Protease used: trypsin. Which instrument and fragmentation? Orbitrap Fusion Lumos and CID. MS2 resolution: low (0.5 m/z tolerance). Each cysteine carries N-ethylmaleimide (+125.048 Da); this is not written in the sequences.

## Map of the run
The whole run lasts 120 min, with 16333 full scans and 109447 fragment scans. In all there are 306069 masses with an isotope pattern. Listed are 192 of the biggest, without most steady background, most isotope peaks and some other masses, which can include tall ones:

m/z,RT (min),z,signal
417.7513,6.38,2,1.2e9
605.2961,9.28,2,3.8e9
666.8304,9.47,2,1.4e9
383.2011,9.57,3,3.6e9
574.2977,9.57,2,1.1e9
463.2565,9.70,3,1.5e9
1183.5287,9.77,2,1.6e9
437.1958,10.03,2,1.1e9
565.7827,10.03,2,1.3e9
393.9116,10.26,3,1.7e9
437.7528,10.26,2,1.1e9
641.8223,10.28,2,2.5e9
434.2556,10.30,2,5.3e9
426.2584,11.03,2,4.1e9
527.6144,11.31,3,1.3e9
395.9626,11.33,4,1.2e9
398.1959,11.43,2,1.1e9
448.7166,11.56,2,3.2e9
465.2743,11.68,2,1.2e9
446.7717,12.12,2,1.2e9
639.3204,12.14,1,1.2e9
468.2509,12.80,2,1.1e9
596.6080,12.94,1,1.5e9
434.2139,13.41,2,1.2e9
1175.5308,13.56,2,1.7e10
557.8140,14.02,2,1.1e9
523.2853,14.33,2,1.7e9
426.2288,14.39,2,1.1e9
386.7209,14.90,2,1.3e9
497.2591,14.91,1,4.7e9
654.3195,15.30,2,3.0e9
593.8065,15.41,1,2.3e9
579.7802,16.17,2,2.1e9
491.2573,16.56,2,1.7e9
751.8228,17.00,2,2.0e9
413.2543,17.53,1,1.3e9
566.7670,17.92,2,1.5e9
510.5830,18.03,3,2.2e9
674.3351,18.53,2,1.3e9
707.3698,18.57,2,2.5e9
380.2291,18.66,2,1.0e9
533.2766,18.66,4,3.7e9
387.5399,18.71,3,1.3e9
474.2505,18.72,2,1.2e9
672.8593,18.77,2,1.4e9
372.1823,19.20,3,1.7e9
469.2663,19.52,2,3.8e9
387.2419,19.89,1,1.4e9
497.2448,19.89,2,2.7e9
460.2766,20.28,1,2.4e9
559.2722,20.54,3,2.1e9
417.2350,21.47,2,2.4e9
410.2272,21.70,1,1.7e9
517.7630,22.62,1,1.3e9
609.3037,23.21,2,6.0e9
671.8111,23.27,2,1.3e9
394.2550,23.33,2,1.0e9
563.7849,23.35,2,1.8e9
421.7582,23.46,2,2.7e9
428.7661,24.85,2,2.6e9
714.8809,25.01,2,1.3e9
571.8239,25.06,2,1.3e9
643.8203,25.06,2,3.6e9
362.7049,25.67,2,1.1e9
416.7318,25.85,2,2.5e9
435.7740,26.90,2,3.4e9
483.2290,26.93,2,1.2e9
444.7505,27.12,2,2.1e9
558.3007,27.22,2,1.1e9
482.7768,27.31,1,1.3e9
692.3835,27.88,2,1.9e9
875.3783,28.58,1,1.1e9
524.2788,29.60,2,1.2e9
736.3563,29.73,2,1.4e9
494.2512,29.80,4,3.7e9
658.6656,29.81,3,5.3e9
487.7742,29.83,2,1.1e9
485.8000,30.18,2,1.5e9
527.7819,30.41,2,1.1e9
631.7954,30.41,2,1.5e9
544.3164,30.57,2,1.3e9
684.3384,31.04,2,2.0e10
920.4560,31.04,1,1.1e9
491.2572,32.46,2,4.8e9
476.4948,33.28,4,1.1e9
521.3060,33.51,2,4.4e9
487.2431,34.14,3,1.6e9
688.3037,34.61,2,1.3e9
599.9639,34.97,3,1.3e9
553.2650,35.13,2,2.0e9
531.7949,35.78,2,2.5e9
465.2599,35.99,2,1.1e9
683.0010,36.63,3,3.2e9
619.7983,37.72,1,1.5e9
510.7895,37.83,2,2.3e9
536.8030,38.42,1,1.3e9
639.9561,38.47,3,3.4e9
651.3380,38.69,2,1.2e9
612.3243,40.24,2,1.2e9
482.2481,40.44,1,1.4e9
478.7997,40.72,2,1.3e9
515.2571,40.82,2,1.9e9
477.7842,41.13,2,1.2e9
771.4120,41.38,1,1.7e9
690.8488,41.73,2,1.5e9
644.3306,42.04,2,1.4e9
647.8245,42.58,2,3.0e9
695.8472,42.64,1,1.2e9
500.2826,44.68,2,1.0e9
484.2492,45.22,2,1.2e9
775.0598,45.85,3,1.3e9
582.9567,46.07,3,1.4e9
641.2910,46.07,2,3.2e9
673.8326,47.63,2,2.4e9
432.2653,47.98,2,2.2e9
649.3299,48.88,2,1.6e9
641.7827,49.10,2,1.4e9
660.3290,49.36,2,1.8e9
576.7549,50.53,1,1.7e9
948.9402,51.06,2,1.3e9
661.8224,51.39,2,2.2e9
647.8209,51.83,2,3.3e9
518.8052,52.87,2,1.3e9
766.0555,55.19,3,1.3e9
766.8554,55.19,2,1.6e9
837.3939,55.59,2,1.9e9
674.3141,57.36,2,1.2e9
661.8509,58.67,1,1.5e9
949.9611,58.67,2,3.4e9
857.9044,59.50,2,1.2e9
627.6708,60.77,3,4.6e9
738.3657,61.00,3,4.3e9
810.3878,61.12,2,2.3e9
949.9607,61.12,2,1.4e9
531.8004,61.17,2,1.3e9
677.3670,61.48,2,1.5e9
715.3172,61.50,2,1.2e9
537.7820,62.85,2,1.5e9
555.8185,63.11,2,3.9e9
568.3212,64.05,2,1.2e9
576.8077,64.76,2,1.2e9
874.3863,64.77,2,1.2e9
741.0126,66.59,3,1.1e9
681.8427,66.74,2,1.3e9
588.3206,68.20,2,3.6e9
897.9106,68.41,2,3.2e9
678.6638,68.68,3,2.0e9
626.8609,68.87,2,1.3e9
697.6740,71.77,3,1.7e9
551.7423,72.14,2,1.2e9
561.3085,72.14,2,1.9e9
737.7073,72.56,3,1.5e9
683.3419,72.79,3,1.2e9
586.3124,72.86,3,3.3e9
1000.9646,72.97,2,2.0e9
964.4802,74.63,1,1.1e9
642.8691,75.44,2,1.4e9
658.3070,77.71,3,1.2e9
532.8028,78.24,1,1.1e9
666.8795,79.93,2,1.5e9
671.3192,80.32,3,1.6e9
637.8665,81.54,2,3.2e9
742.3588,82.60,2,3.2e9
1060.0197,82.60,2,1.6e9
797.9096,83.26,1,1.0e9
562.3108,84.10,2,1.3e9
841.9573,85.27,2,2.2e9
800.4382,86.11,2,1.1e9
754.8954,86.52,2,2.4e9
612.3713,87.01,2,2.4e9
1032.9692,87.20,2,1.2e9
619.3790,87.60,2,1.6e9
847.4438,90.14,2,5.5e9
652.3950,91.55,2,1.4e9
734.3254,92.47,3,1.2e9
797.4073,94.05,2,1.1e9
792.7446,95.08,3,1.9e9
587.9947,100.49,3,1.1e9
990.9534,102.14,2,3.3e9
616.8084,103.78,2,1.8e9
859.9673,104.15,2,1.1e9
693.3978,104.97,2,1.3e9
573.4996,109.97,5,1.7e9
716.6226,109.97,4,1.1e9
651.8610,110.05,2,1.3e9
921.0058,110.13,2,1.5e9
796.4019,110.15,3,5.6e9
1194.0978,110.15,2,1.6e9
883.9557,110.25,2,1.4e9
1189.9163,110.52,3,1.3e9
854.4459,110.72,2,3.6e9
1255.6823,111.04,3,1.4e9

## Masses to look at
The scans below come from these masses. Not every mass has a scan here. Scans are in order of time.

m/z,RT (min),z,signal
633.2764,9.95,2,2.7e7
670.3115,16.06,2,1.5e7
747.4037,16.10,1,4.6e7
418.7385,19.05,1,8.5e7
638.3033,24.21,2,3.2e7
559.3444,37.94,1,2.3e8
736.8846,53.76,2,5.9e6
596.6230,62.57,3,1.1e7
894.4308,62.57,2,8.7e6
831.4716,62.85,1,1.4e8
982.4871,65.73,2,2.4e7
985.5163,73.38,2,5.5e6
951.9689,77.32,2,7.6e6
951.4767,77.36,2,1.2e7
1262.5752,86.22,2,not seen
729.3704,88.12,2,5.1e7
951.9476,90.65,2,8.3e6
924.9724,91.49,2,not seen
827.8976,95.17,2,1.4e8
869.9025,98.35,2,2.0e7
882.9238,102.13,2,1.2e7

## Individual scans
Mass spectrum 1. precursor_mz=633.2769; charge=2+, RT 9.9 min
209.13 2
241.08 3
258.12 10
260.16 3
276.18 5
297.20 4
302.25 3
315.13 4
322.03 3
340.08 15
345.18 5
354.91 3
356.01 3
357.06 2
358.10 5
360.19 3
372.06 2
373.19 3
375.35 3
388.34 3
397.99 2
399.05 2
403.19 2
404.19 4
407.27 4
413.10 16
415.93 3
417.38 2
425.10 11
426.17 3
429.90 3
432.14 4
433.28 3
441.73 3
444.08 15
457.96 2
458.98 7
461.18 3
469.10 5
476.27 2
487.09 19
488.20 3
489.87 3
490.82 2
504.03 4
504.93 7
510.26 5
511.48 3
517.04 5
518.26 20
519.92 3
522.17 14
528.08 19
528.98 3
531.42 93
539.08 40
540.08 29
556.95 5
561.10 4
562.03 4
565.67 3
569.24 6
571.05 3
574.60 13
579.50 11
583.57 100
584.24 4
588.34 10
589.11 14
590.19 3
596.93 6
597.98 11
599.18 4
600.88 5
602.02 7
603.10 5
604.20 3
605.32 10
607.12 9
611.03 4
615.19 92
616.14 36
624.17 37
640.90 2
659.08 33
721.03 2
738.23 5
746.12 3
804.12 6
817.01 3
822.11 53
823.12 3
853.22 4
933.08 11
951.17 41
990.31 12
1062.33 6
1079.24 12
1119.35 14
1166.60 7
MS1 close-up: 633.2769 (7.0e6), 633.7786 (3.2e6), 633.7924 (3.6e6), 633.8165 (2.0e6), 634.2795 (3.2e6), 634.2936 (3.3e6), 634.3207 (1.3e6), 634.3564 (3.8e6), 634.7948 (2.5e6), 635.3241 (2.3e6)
Top candidate: VSQEYMDHEK
Confidence: very high
Labelled peaks: 583.57 (y9^2+), 822.11 (y6), 951.17 (y7), 624.17 (parent-18^2+), 659.08 (y5), 528.08 (y4), 413.10 (y3), 444.08 (b4), 1119.35 (b9), 589.11 (b5-18), 574.60 (y9-18^2+), 1079.24 (y8), 990.31 (b8), 258.12 (y2-18), 607.12 (b5), 804.12 (y6-18), 738.23 (b6), 853.22 (b7), 315.13 (b3), 528.98 (y4 M+1), 823.12 (y6 M+1)

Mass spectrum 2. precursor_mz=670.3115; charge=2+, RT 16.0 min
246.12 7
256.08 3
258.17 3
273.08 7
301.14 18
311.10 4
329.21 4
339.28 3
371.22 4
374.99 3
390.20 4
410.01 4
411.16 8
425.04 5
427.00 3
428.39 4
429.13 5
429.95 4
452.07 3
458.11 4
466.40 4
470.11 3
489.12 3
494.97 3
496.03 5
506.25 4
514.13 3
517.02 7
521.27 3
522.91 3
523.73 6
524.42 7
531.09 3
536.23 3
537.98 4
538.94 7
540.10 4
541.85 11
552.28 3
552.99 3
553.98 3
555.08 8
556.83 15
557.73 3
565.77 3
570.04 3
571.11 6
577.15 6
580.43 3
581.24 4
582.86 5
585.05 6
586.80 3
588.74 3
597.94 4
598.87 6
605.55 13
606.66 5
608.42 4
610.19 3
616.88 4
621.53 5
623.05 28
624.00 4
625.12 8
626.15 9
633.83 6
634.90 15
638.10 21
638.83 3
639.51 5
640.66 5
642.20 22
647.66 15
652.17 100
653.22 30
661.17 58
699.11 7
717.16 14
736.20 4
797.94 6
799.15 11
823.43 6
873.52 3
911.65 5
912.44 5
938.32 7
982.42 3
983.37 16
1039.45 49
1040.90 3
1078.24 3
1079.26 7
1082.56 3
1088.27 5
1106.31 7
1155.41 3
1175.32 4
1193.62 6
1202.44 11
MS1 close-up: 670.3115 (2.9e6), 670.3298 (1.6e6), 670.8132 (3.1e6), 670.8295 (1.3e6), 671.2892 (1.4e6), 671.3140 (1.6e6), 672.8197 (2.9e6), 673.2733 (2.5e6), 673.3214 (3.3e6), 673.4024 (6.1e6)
Top candidate: HYTDSIPYESK
Confidence: very high
Labelled peaks: 661.17 (parent-18^2+), 1039.45 (y9), 623.05 (y5), 301.14 (b2), 717.16 (b6), 1202.44 (y10), 517.02 (b4), 1106.31 (b9), 938.32 (y8), 699.11 (b6-18), 273.08 (a2), 1088.27 (b9-18), 1175.32 (b10-18), 624.00 (y5 M+1), 736.20 (y6)

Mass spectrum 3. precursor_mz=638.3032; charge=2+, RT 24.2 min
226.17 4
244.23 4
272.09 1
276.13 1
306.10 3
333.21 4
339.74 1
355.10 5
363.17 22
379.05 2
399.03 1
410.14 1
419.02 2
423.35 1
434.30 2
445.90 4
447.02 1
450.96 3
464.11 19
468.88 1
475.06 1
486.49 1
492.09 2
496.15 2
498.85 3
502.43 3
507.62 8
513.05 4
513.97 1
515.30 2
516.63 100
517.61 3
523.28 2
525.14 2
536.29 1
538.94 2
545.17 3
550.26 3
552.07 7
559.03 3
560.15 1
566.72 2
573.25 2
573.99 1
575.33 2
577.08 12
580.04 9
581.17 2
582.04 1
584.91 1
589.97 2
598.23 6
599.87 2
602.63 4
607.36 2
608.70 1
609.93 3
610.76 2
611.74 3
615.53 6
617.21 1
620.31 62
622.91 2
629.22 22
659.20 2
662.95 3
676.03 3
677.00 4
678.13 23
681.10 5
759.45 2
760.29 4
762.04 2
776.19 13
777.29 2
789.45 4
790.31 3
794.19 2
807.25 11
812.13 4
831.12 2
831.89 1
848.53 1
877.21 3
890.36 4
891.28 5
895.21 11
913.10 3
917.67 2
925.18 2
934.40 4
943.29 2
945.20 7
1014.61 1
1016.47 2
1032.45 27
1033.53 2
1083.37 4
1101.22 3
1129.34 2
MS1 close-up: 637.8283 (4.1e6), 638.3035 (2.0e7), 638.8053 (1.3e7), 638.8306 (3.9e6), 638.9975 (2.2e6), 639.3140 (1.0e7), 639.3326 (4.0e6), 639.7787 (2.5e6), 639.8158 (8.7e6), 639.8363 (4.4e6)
Top candidate: ENPQETLTGMR
Confidence: very high
Labelled peaks: 516.63 (y9^2+), 1032.45 (y9), 678.13 (y6), 363.17 (y3), 629.22 (parent-18^2+), 464.11 (y4), 577.08 (y5), 895.21 (b8-18), 807.25 (y7), 580.04 (b5-18), 598.23 (b5), 1083.37 (b10-18), 789.45 (y7-18), 450.96 (b4-18), 306.10 (y2), 1033.53 (y9 M+1), 794.19 (b7-18)

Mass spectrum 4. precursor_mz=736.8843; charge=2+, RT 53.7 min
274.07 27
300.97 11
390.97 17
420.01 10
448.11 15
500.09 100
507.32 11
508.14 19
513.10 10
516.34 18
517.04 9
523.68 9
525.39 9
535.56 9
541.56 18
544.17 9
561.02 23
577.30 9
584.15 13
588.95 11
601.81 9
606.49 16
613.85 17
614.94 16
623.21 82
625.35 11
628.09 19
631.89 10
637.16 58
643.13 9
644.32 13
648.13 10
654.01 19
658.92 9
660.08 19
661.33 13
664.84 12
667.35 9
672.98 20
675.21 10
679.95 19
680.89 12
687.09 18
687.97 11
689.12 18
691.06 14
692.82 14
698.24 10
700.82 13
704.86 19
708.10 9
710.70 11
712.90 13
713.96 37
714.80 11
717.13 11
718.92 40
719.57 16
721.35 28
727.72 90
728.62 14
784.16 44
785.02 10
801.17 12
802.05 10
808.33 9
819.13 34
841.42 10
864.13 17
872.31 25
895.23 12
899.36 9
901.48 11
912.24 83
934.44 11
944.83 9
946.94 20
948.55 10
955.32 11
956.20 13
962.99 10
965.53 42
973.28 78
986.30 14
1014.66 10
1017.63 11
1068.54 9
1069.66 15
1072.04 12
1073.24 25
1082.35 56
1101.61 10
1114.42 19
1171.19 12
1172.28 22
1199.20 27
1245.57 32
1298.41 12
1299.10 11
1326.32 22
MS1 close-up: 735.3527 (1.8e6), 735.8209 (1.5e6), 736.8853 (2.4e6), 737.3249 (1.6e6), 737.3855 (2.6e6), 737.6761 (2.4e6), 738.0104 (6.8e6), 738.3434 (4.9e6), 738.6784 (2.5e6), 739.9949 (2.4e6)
Top candidate: NLYGIQFHPEVR
Confidence: very high
Labelled peaks: 500.09 (y4), 727.72 (parent-18^2+), 912.24 (y7), 623.21 (y10^2+), 973.28 (b8), 637.16 (y5), 1082.35 (y9), 784.16 (y6), 1245.57 (y10), 274.07 (y2), 561.02 (b5), 689.12 (b6), 541.56 (y9^2+), 390.97 (b3), 448.11 (b4), 895.23 (y7-17), 1298.41 (b11), 955.32 (b8-18), 785.02 (y6 M+1), 513.10 (y8^2+), 420.01 (a4), 544.17 (b5-17)

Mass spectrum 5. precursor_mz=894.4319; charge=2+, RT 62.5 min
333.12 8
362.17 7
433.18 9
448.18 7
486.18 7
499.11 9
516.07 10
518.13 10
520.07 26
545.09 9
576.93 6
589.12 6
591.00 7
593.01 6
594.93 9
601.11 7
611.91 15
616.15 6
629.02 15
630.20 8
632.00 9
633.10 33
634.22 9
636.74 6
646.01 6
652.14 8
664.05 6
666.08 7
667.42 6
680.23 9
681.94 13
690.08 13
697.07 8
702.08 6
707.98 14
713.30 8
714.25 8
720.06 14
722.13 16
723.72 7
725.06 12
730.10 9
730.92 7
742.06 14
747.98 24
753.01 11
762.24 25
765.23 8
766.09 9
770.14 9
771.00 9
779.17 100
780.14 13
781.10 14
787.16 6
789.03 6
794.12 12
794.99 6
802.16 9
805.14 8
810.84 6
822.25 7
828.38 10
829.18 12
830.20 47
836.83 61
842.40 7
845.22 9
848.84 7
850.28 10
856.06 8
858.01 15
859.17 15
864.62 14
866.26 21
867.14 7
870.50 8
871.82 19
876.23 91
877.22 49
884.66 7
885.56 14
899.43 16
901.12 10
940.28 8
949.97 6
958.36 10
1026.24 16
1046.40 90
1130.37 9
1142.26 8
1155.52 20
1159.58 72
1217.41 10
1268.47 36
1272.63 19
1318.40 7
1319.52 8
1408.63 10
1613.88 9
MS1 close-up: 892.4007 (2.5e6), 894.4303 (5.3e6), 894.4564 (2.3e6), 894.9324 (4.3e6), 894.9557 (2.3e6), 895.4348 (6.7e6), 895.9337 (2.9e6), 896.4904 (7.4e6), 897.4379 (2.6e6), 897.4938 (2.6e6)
Top candidate: DDNGNIIFHELSASQK
Confidence: very high
Labelled peaks: 779.17 (y14^2+), 1046.40 (y9), 1159.58 (y10), 836.83 (y15^2+), 1268.47 (b11), 633.10 (y6), 520.07 (y5), 762.24 (y7), 1155.52 (b10), 1272.63 (y11), 899.43 (y8), 1026.24 (b9), 629.02 (b6), 885.56 (parent-18^2+), 742.06 (b7), 725.06 (b7-17), 1408.63 (b13-18), 516.07 (b5), 433.18 (y4), 499.11 (b5-17), 634.22 (y6 M+1), 362.17 (y3), 601.11 (a6), 616.15 (y6-17), 636.74 (y11^2+)

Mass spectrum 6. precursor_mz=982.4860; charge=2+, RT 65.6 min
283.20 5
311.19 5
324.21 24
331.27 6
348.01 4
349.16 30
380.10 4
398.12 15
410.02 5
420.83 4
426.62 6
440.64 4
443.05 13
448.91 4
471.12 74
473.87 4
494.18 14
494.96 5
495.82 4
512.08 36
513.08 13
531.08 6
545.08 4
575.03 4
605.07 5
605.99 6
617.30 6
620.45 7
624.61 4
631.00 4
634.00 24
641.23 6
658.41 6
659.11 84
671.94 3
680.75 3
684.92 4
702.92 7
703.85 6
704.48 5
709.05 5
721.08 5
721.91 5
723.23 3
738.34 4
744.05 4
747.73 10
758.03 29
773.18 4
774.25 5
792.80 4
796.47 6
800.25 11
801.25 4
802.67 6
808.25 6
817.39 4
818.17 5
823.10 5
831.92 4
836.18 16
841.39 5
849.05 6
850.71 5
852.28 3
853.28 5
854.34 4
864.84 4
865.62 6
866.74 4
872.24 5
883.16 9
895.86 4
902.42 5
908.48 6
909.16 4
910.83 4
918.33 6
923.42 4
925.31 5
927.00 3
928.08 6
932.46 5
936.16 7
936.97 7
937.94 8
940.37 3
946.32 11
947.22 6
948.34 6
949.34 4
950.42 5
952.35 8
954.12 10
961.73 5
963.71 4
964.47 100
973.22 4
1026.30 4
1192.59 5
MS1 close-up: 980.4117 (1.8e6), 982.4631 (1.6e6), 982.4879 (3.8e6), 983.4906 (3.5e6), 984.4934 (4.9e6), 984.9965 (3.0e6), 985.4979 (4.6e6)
Top candidate: none found

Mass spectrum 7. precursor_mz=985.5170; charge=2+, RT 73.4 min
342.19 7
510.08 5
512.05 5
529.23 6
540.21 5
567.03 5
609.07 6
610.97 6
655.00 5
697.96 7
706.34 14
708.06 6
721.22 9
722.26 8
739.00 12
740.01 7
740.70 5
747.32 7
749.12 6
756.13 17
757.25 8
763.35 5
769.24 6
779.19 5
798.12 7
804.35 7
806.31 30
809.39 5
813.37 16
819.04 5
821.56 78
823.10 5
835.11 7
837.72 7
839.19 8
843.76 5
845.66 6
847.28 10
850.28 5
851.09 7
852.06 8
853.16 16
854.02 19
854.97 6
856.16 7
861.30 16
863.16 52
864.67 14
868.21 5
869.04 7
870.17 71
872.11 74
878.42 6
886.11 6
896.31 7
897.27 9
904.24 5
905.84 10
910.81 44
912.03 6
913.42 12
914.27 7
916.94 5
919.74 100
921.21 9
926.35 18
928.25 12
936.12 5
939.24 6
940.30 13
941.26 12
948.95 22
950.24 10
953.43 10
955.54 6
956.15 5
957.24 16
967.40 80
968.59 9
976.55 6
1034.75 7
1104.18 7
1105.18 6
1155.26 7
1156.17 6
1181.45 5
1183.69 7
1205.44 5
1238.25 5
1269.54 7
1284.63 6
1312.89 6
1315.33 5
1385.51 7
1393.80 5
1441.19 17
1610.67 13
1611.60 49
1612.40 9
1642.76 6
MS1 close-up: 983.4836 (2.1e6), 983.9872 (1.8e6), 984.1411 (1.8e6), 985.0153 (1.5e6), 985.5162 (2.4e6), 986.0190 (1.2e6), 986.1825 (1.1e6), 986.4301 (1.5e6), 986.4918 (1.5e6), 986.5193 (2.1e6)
Top candidate: none found

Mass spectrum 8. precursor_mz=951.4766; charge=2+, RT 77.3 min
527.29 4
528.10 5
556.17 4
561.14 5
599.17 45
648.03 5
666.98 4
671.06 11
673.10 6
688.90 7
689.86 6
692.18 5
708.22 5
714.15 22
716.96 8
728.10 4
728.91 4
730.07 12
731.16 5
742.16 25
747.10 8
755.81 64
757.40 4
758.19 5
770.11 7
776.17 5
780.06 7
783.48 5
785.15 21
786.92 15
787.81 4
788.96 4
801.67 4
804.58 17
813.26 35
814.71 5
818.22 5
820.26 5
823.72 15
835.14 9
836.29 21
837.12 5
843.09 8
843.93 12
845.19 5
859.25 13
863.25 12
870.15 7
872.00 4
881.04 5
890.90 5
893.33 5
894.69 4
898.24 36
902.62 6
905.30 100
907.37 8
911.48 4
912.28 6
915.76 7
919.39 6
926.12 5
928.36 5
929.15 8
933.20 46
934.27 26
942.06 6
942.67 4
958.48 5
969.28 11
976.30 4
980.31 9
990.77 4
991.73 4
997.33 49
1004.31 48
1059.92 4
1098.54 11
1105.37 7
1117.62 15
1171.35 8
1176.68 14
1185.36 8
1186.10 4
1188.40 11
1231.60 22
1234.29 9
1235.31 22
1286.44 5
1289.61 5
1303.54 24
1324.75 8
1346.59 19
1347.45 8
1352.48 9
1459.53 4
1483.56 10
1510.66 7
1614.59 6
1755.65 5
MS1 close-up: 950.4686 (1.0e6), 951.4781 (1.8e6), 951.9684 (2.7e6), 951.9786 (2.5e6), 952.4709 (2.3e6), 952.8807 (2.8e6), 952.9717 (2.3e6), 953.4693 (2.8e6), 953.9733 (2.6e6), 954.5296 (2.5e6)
Top candidate: YIDPNNSEALADPELLK
Confidence: very high
Labelled peaks: 755.81 (y14^2+), 1004.31 (b9), 933.20 (b8), 599.17 (y5), 898.24 (y8), 813.26 (y15^2+), 934.27 (b8 M+1), 1303.54 (b12), 714.15 (y6), 785.15 (y7), 969.28 (y9), 1098.54 (y10), 1188.40 (b11), 1185.36 (y11), 1171.35 (b11-17), 1510.66 (y14), 1614.59 (a15), 776.17 (a7), 1286.44 (b12-17), 1755.65 (b16), 976.30 (a9)

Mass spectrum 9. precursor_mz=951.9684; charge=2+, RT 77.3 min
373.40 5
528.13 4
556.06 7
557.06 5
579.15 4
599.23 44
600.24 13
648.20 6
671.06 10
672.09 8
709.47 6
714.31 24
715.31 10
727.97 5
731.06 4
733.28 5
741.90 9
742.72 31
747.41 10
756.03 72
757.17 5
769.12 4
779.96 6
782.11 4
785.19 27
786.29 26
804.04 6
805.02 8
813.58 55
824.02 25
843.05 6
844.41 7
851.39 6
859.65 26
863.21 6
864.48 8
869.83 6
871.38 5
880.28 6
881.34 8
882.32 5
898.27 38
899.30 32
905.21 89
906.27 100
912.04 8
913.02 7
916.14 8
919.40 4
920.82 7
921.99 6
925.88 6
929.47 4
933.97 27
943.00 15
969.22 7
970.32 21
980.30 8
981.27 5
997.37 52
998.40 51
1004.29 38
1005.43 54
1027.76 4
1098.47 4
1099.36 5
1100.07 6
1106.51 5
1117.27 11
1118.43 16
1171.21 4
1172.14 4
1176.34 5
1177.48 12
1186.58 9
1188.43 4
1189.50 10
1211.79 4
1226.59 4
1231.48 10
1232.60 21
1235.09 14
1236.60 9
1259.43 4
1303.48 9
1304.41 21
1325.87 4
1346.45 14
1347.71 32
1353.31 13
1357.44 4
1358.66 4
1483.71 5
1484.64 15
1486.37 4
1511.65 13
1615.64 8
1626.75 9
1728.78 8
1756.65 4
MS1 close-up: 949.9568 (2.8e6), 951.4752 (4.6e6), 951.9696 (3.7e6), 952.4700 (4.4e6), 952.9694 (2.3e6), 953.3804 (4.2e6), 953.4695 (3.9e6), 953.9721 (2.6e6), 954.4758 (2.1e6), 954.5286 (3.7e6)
Top candidate: YIDPNN[+0.9840]SEALADPELLK
Confidence: very low
Other candidates: YIDPN[+0.9840]NSEALADPELLK [very low]
These differ only in where the modification sits.
Labelled peaks under the best match: 756.03 (y14^2+), 813.58 (y15^2+), 1005.43 (b9), 599.23 (y5), 898.27 (y8), 785.19 (y7), 714.31 (y6), 1304.41 (b12), 1118.43 (b10), 943.00 (parent-18^2+), 600.24 (y5 M+1), 1511.65 (y14), 715.31 (y6 M+1), 747.41 (y14-18^2+), 1189.50 (b11), 1626.75 (y15), 1728.78 (a16), 881.34 (y8-17), 805.02 (b7 or y15-18^2+), 916.14 (b8-18), 1615.64 (a15), 880.28 (y8-18), 882.32 (y8-17 M+1), 1098.47 (y10), 1756.65 (b16)

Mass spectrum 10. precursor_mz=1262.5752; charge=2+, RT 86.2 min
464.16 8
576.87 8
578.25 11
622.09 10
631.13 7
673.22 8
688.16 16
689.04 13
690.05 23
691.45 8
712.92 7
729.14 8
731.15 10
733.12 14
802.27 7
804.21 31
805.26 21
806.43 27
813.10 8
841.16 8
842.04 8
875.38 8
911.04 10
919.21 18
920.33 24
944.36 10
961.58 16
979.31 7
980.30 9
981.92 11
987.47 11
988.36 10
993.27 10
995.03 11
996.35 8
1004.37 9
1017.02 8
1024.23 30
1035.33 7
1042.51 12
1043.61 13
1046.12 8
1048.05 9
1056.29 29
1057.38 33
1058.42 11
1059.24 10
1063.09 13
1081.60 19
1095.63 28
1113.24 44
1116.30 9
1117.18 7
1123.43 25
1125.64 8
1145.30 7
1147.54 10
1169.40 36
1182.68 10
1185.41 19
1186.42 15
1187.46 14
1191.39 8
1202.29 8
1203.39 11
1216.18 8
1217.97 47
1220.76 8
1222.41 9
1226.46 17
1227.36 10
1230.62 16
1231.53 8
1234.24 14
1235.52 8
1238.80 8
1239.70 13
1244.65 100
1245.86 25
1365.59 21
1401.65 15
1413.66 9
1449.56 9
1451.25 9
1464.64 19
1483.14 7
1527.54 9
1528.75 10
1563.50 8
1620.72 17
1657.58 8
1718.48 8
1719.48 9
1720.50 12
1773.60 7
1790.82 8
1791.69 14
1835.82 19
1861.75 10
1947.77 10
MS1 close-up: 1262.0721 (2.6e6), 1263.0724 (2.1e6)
Top candidate: GEFSQNGFENNLEHDAGVLSMAR via the M+2 peak
Confidence: low
Other candidates: GEFSQNGFENN[+0.9840]LEHDAGVLSMAR via the M+1 peak [very low]; GEFSQNGFEN[+0.9840]NLEHDAGVLSMAR via the M+1 peak [very low]
The 1 Da shift has two readings: isotope or deamidation.
Labelled peaks under the best match: 804.21 (y8), 1056.29 (y10), 1185.41 (y11), 919.21 (y9), 1186.42 (y11 M+1), 733.12 (y7), 987.47 (y18^2+), 1719.48 (b15 M+1), 996.35 (b9), 464.16 (y4), 1718.48 (b15), 979.31 (b9-17), 802.27 (b14^2+)

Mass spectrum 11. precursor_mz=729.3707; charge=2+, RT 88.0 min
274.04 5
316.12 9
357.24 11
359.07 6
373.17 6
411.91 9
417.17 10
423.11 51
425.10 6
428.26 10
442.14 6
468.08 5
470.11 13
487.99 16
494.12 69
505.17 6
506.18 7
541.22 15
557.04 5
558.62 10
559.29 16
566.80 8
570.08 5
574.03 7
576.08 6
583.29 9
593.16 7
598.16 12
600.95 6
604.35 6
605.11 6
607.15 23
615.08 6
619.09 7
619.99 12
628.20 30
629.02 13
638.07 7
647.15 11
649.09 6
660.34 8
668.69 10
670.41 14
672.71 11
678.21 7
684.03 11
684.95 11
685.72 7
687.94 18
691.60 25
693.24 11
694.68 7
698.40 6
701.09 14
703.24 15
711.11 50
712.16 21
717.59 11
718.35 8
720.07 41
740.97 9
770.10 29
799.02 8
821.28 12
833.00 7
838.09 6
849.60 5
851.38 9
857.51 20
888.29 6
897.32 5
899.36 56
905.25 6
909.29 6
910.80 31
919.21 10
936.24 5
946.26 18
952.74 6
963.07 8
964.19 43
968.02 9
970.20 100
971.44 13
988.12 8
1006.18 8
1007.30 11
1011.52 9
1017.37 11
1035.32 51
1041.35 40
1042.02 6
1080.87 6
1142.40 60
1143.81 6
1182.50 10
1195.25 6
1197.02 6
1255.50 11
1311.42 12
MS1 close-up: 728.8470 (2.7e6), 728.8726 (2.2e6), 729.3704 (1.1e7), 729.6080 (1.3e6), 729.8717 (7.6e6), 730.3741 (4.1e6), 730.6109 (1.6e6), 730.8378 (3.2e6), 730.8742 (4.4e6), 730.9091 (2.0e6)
Top candidate: MALTAAEYLAFEK
Confidence: very high
Labelled peaks: 970.20 (y8), 494.12 (y4), 1142.40 (y10), 899.36 (y7), 1035.32 (b10), 423.11 (y3), 964.19 (b9), 720.07 (parent-18^2+), 1041.35 (y9), 628.20 (y11^2+), 770.10 (y6), 607.15 (y5), 946.26 (b9-18), 487.99 (b5), 559.29 (b6), 541.22 (b6-18), 470.11 (b5-18), 1311.42 (b12), 1255.50 (y11), 1017.37 (b10-18), 417.17 (b4), 1182.50 (b11), 316.12 (b3), 851.38 (b8)

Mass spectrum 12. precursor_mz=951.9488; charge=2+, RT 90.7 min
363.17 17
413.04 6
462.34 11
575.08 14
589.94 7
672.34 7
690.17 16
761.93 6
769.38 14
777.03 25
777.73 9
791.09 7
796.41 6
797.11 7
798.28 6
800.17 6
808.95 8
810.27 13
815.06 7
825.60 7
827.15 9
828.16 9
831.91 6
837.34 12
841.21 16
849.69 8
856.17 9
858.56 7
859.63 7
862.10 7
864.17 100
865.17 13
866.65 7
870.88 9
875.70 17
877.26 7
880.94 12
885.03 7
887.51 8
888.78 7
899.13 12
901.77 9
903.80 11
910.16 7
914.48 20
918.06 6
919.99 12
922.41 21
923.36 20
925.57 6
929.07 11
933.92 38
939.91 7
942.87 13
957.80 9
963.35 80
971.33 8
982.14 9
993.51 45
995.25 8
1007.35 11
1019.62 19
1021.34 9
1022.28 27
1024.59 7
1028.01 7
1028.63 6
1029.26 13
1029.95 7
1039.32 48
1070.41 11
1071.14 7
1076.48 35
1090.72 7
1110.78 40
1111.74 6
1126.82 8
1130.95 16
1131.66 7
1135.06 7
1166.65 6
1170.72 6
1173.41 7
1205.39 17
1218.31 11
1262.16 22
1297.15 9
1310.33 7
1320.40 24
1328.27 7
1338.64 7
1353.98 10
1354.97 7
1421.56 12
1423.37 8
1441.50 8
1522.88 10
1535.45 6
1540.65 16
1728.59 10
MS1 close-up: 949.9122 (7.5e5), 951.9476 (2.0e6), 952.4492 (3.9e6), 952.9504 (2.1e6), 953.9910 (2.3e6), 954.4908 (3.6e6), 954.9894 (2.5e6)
Top candidate: FGYNTDEIVSSDIVGMR
Confidence: very high
Labelled peaks: 864.17 (y8), 963.35 (y9), 1039.32 (b9), 1076.48 (y10), 1022.28 (b9-17), 777.03 (y7), 1320.40 (y12), 363.17 (y3), 1205.39 (y11), 690.17 (y6), 1540.65 (b14), 575.08 (y5), 942.87 (parent-18^2+), 810.27 (b7-17), 865.17 (y8 M+1), 1421.56 (y13), 1728.59 (b16), 1021.34 (b9-18), 827.15 (b7), 1423.37 (b13-18), 849.69 (y15^2+), 1441.50 (b13), 1328.27 (b12), 1310.33 (b12-18), 1535.45 (y14)

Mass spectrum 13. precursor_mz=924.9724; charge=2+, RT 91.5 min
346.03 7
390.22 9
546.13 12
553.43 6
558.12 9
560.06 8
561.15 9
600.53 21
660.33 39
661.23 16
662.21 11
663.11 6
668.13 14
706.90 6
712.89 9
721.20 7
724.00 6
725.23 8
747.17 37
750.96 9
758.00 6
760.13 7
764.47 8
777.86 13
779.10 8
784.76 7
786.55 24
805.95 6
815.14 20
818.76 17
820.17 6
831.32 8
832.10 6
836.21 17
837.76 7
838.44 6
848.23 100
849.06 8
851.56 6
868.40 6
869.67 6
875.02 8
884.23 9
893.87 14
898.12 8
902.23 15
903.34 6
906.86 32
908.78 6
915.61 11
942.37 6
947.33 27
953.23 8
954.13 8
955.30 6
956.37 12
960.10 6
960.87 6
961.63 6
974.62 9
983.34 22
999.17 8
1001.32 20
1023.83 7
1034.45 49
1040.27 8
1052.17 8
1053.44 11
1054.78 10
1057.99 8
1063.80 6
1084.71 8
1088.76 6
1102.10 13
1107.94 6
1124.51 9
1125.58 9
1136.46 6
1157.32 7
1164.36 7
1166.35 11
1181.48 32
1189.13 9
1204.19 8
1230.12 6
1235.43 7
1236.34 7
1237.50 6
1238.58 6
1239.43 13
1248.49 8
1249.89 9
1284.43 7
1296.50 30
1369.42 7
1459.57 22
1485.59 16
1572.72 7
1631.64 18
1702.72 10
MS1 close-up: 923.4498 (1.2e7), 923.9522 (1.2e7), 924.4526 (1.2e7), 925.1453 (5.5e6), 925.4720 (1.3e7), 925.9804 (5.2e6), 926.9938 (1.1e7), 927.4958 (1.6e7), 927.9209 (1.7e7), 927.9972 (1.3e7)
Top candidate: YILYDFSVTSNSLQAK
Confidence: very high
Labelled peaks: 848.23 (y8), 1034.45 (y10), 660.33 (y6), 747.17 (y7), 1181.48 (y11), 1296.50 (y12), 947.33 (y9), 983.34 (b8-18), 1459.57 (y13), 815.14 (b6), 1001.32 (b8), 1631.64 (b14), 1485.59 (b13-18), 661.23 (y6 M+1), 902.23 (b7), 668.13 (b5), 777.86 (y14-18^2+), 546.13 (y5), 915.61 (parent-18^2+), 1702.72 (b15), 390.22 (b3), 884.23 (b7-18), 831.32 (y8-17), 849.06 (y8 M+1), 1164.36 (y11-17), 1572.72 (y14), 346.03 (y3), 903.34 (b7 M+1)

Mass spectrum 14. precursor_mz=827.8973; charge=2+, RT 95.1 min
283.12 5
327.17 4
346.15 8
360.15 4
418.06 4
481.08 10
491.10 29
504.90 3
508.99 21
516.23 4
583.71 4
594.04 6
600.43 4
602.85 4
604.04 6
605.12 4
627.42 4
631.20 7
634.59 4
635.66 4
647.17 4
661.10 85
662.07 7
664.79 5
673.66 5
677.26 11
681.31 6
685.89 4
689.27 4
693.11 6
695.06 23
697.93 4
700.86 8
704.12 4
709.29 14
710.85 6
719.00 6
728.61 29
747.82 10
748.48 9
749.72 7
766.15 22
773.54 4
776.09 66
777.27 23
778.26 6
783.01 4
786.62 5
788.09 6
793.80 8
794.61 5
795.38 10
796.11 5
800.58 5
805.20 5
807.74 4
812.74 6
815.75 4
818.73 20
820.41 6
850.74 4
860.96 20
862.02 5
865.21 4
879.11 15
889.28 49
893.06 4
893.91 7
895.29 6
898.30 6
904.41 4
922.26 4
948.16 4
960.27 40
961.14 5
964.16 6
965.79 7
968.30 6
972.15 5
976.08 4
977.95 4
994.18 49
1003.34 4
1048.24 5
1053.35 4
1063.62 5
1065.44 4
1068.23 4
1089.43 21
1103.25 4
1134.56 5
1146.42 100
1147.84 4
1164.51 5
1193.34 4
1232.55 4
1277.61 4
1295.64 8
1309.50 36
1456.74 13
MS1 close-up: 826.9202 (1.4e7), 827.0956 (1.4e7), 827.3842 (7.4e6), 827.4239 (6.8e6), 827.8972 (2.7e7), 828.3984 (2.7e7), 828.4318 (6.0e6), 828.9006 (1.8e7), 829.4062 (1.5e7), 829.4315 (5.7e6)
Top candidate: TPFYGEALDGLMNAR
Confidence: very high
Labelled peaks: 1146.42 (y11), 661.10 (y6), 776.09 (y7), 994.18 (b9), 889.28 (y8), 960.27 (y9), 1309.50 (y12), 491.10 (y4 or b4-18), 728.61 (y13^2+), 777.27 (y7 M+1), 695.06 (b6), 766.15 (b7), 508.99 (b4), 1089.43 (y10), 818.73 (parent-18^2+), 879.11 (b8), 1456.74 (y13), 677.26 (b6-18), 481.08 (a4), 346.15 (b3), 662.07 (y6 M+1), 604.04 (y5), 1164.51 (b11), 961.14 (y9 M+1), 360.15 (y3)

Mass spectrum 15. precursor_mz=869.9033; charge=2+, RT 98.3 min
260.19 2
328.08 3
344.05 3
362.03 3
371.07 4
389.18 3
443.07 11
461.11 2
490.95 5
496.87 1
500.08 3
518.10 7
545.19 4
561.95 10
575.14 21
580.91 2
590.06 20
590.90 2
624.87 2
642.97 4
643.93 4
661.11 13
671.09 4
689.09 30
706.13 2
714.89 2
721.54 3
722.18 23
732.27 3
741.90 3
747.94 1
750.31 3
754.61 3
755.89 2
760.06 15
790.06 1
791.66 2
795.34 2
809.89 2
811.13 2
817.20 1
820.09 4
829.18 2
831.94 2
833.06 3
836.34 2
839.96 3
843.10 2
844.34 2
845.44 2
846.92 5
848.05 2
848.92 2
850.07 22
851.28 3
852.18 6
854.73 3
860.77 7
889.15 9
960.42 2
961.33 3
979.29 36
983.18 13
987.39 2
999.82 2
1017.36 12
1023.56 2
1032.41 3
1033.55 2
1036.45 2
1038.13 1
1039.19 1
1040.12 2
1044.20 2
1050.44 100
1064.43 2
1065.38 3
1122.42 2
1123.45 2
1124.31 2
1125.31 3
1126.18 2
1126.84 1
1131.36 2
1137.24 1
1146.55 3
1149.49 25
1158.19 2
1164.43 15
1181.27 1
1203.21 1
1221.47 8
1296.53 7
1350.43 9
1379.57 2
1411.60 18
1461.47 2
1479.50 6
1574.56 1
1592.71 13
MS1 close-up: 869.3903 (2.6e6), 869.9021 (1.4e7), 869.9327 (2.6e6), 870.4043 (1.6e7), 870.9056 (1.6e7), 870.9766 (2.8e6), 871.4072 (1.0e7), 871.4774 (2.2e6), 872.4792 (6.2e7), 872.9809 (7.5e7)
Top candidate: VCDFVAEQFGEELK
Confidence: very high
Labelled peaks: 1050.44 (y9), 979.29 (y8), 689.09 (b5), 1149.49 (y10), 722.18 (y6), 850.07 (y7), 575.14 (y5), 590.06 (b4), 1411.60 (y12), 1164.43 (b9), 760.06 (b6), 1592.71 (b13), 661.11 (a5), 1017.36 (b8), 443.07 (b3), 561.95 (a4), 1350.43 (b11), 889.15 (b7), 1221.47 (b10), 1296.53 (y11), 518.10 (y4), 860.77 (parent-18^2+), 1479.50 (b12), 371.07 (y3-18), 671.09 (b5-18), 1032.41 (y9-18), 328.08 (b2), 389.18 (y3), 732.27 (a6), 961.33 (y8-18), 500.08 (y4-18), 1146.55 (b9-18), 1033.55 (y9-18 M+1), 590.90 (b4 M+1)

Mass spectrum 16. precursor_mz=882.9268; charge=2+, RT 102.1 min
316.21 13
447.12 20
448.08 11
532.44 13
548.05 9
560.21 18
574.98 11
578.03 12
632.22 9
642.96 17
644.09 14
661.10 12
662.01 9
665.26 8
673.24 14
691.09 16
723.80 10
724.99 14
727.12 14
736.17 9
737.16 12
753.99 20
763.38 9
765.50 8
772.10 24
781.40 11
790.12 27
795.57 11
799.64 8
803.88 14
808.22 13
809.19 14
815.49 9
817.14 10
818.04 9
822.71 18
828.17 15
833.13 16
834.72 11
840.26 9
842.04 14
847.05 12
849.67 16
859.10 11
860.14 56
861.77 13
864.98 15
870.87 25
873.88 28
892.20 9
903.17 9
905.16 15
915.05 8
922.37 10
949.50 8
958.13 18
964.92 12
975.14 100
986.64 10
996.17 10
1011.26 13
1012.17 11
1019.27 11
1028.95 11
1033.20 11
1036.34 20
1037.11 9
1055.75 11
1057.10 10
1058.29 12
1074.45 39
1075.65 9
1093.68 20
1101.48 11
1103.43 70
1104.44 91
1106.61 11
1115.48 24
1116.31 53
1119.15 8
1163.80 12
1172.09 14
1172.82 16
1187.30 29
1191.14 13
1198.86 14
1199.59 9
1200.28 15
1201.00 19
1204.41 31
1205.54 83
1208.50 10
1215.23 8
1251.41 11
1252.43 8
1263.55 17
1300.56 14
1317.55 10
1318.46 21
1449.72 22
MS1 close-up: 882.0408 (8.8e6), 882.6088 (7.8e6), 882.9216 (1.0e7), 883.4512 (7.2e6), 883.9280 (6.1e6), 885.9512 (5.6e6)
Top candidate: ESTFLLVDPVMGDEGR
Confidence: very high
Labelled peaks: 975.14 (y9), 860.14 (y8), 1074.45 (y10), 1187.30 (y11), 873.88 (parent-18^2+), 790.12 (b7), 772.10 (b7-18), 691.09 (b6), 905.16 (b8), 1300.56 (y12), 673.24 (b6-18), 578.03 (b5), 1101.48 (b10)

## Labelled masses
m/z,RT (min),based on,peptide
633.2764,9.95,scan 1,VSQEYMDHEK
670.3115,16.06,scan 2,HYTDSIPYESK
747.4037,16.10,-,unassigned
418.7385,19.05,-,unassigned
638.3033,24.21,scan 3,ENPQETLTGMR
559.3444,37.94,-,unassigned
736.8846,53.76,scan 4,NLYGIQFHPEVR
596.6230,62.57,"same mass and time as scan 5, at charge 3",DDNGNIIFHELSASQK
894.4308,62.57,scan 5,DDNGNIIFHELSASQK
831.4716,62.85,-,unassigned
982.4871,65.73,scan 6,unassigned
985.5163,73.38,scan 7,unassigned
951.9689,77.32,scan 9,YIDPNN[+0.9840]SEALADPELLK (only a guess)
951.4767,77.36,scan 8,YIDPNNSEALADPELLK
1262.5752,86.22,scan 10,GEFSQNGFENNLEHDAGVLSMAR via the M+2 peak (only a guess)
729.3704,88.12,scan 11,MALTAAEYLAFEK
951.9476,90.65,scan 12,FGYNTDEIVSSDIVGMR
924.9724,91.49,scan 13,YILYDFSVTSNSLQAK
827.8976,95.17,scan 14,TPFYGEALDGLMNAR
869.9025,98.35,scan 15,VCDFVAEQFGEELK
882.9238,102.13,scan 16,ESTFLLVDPVMGDEGR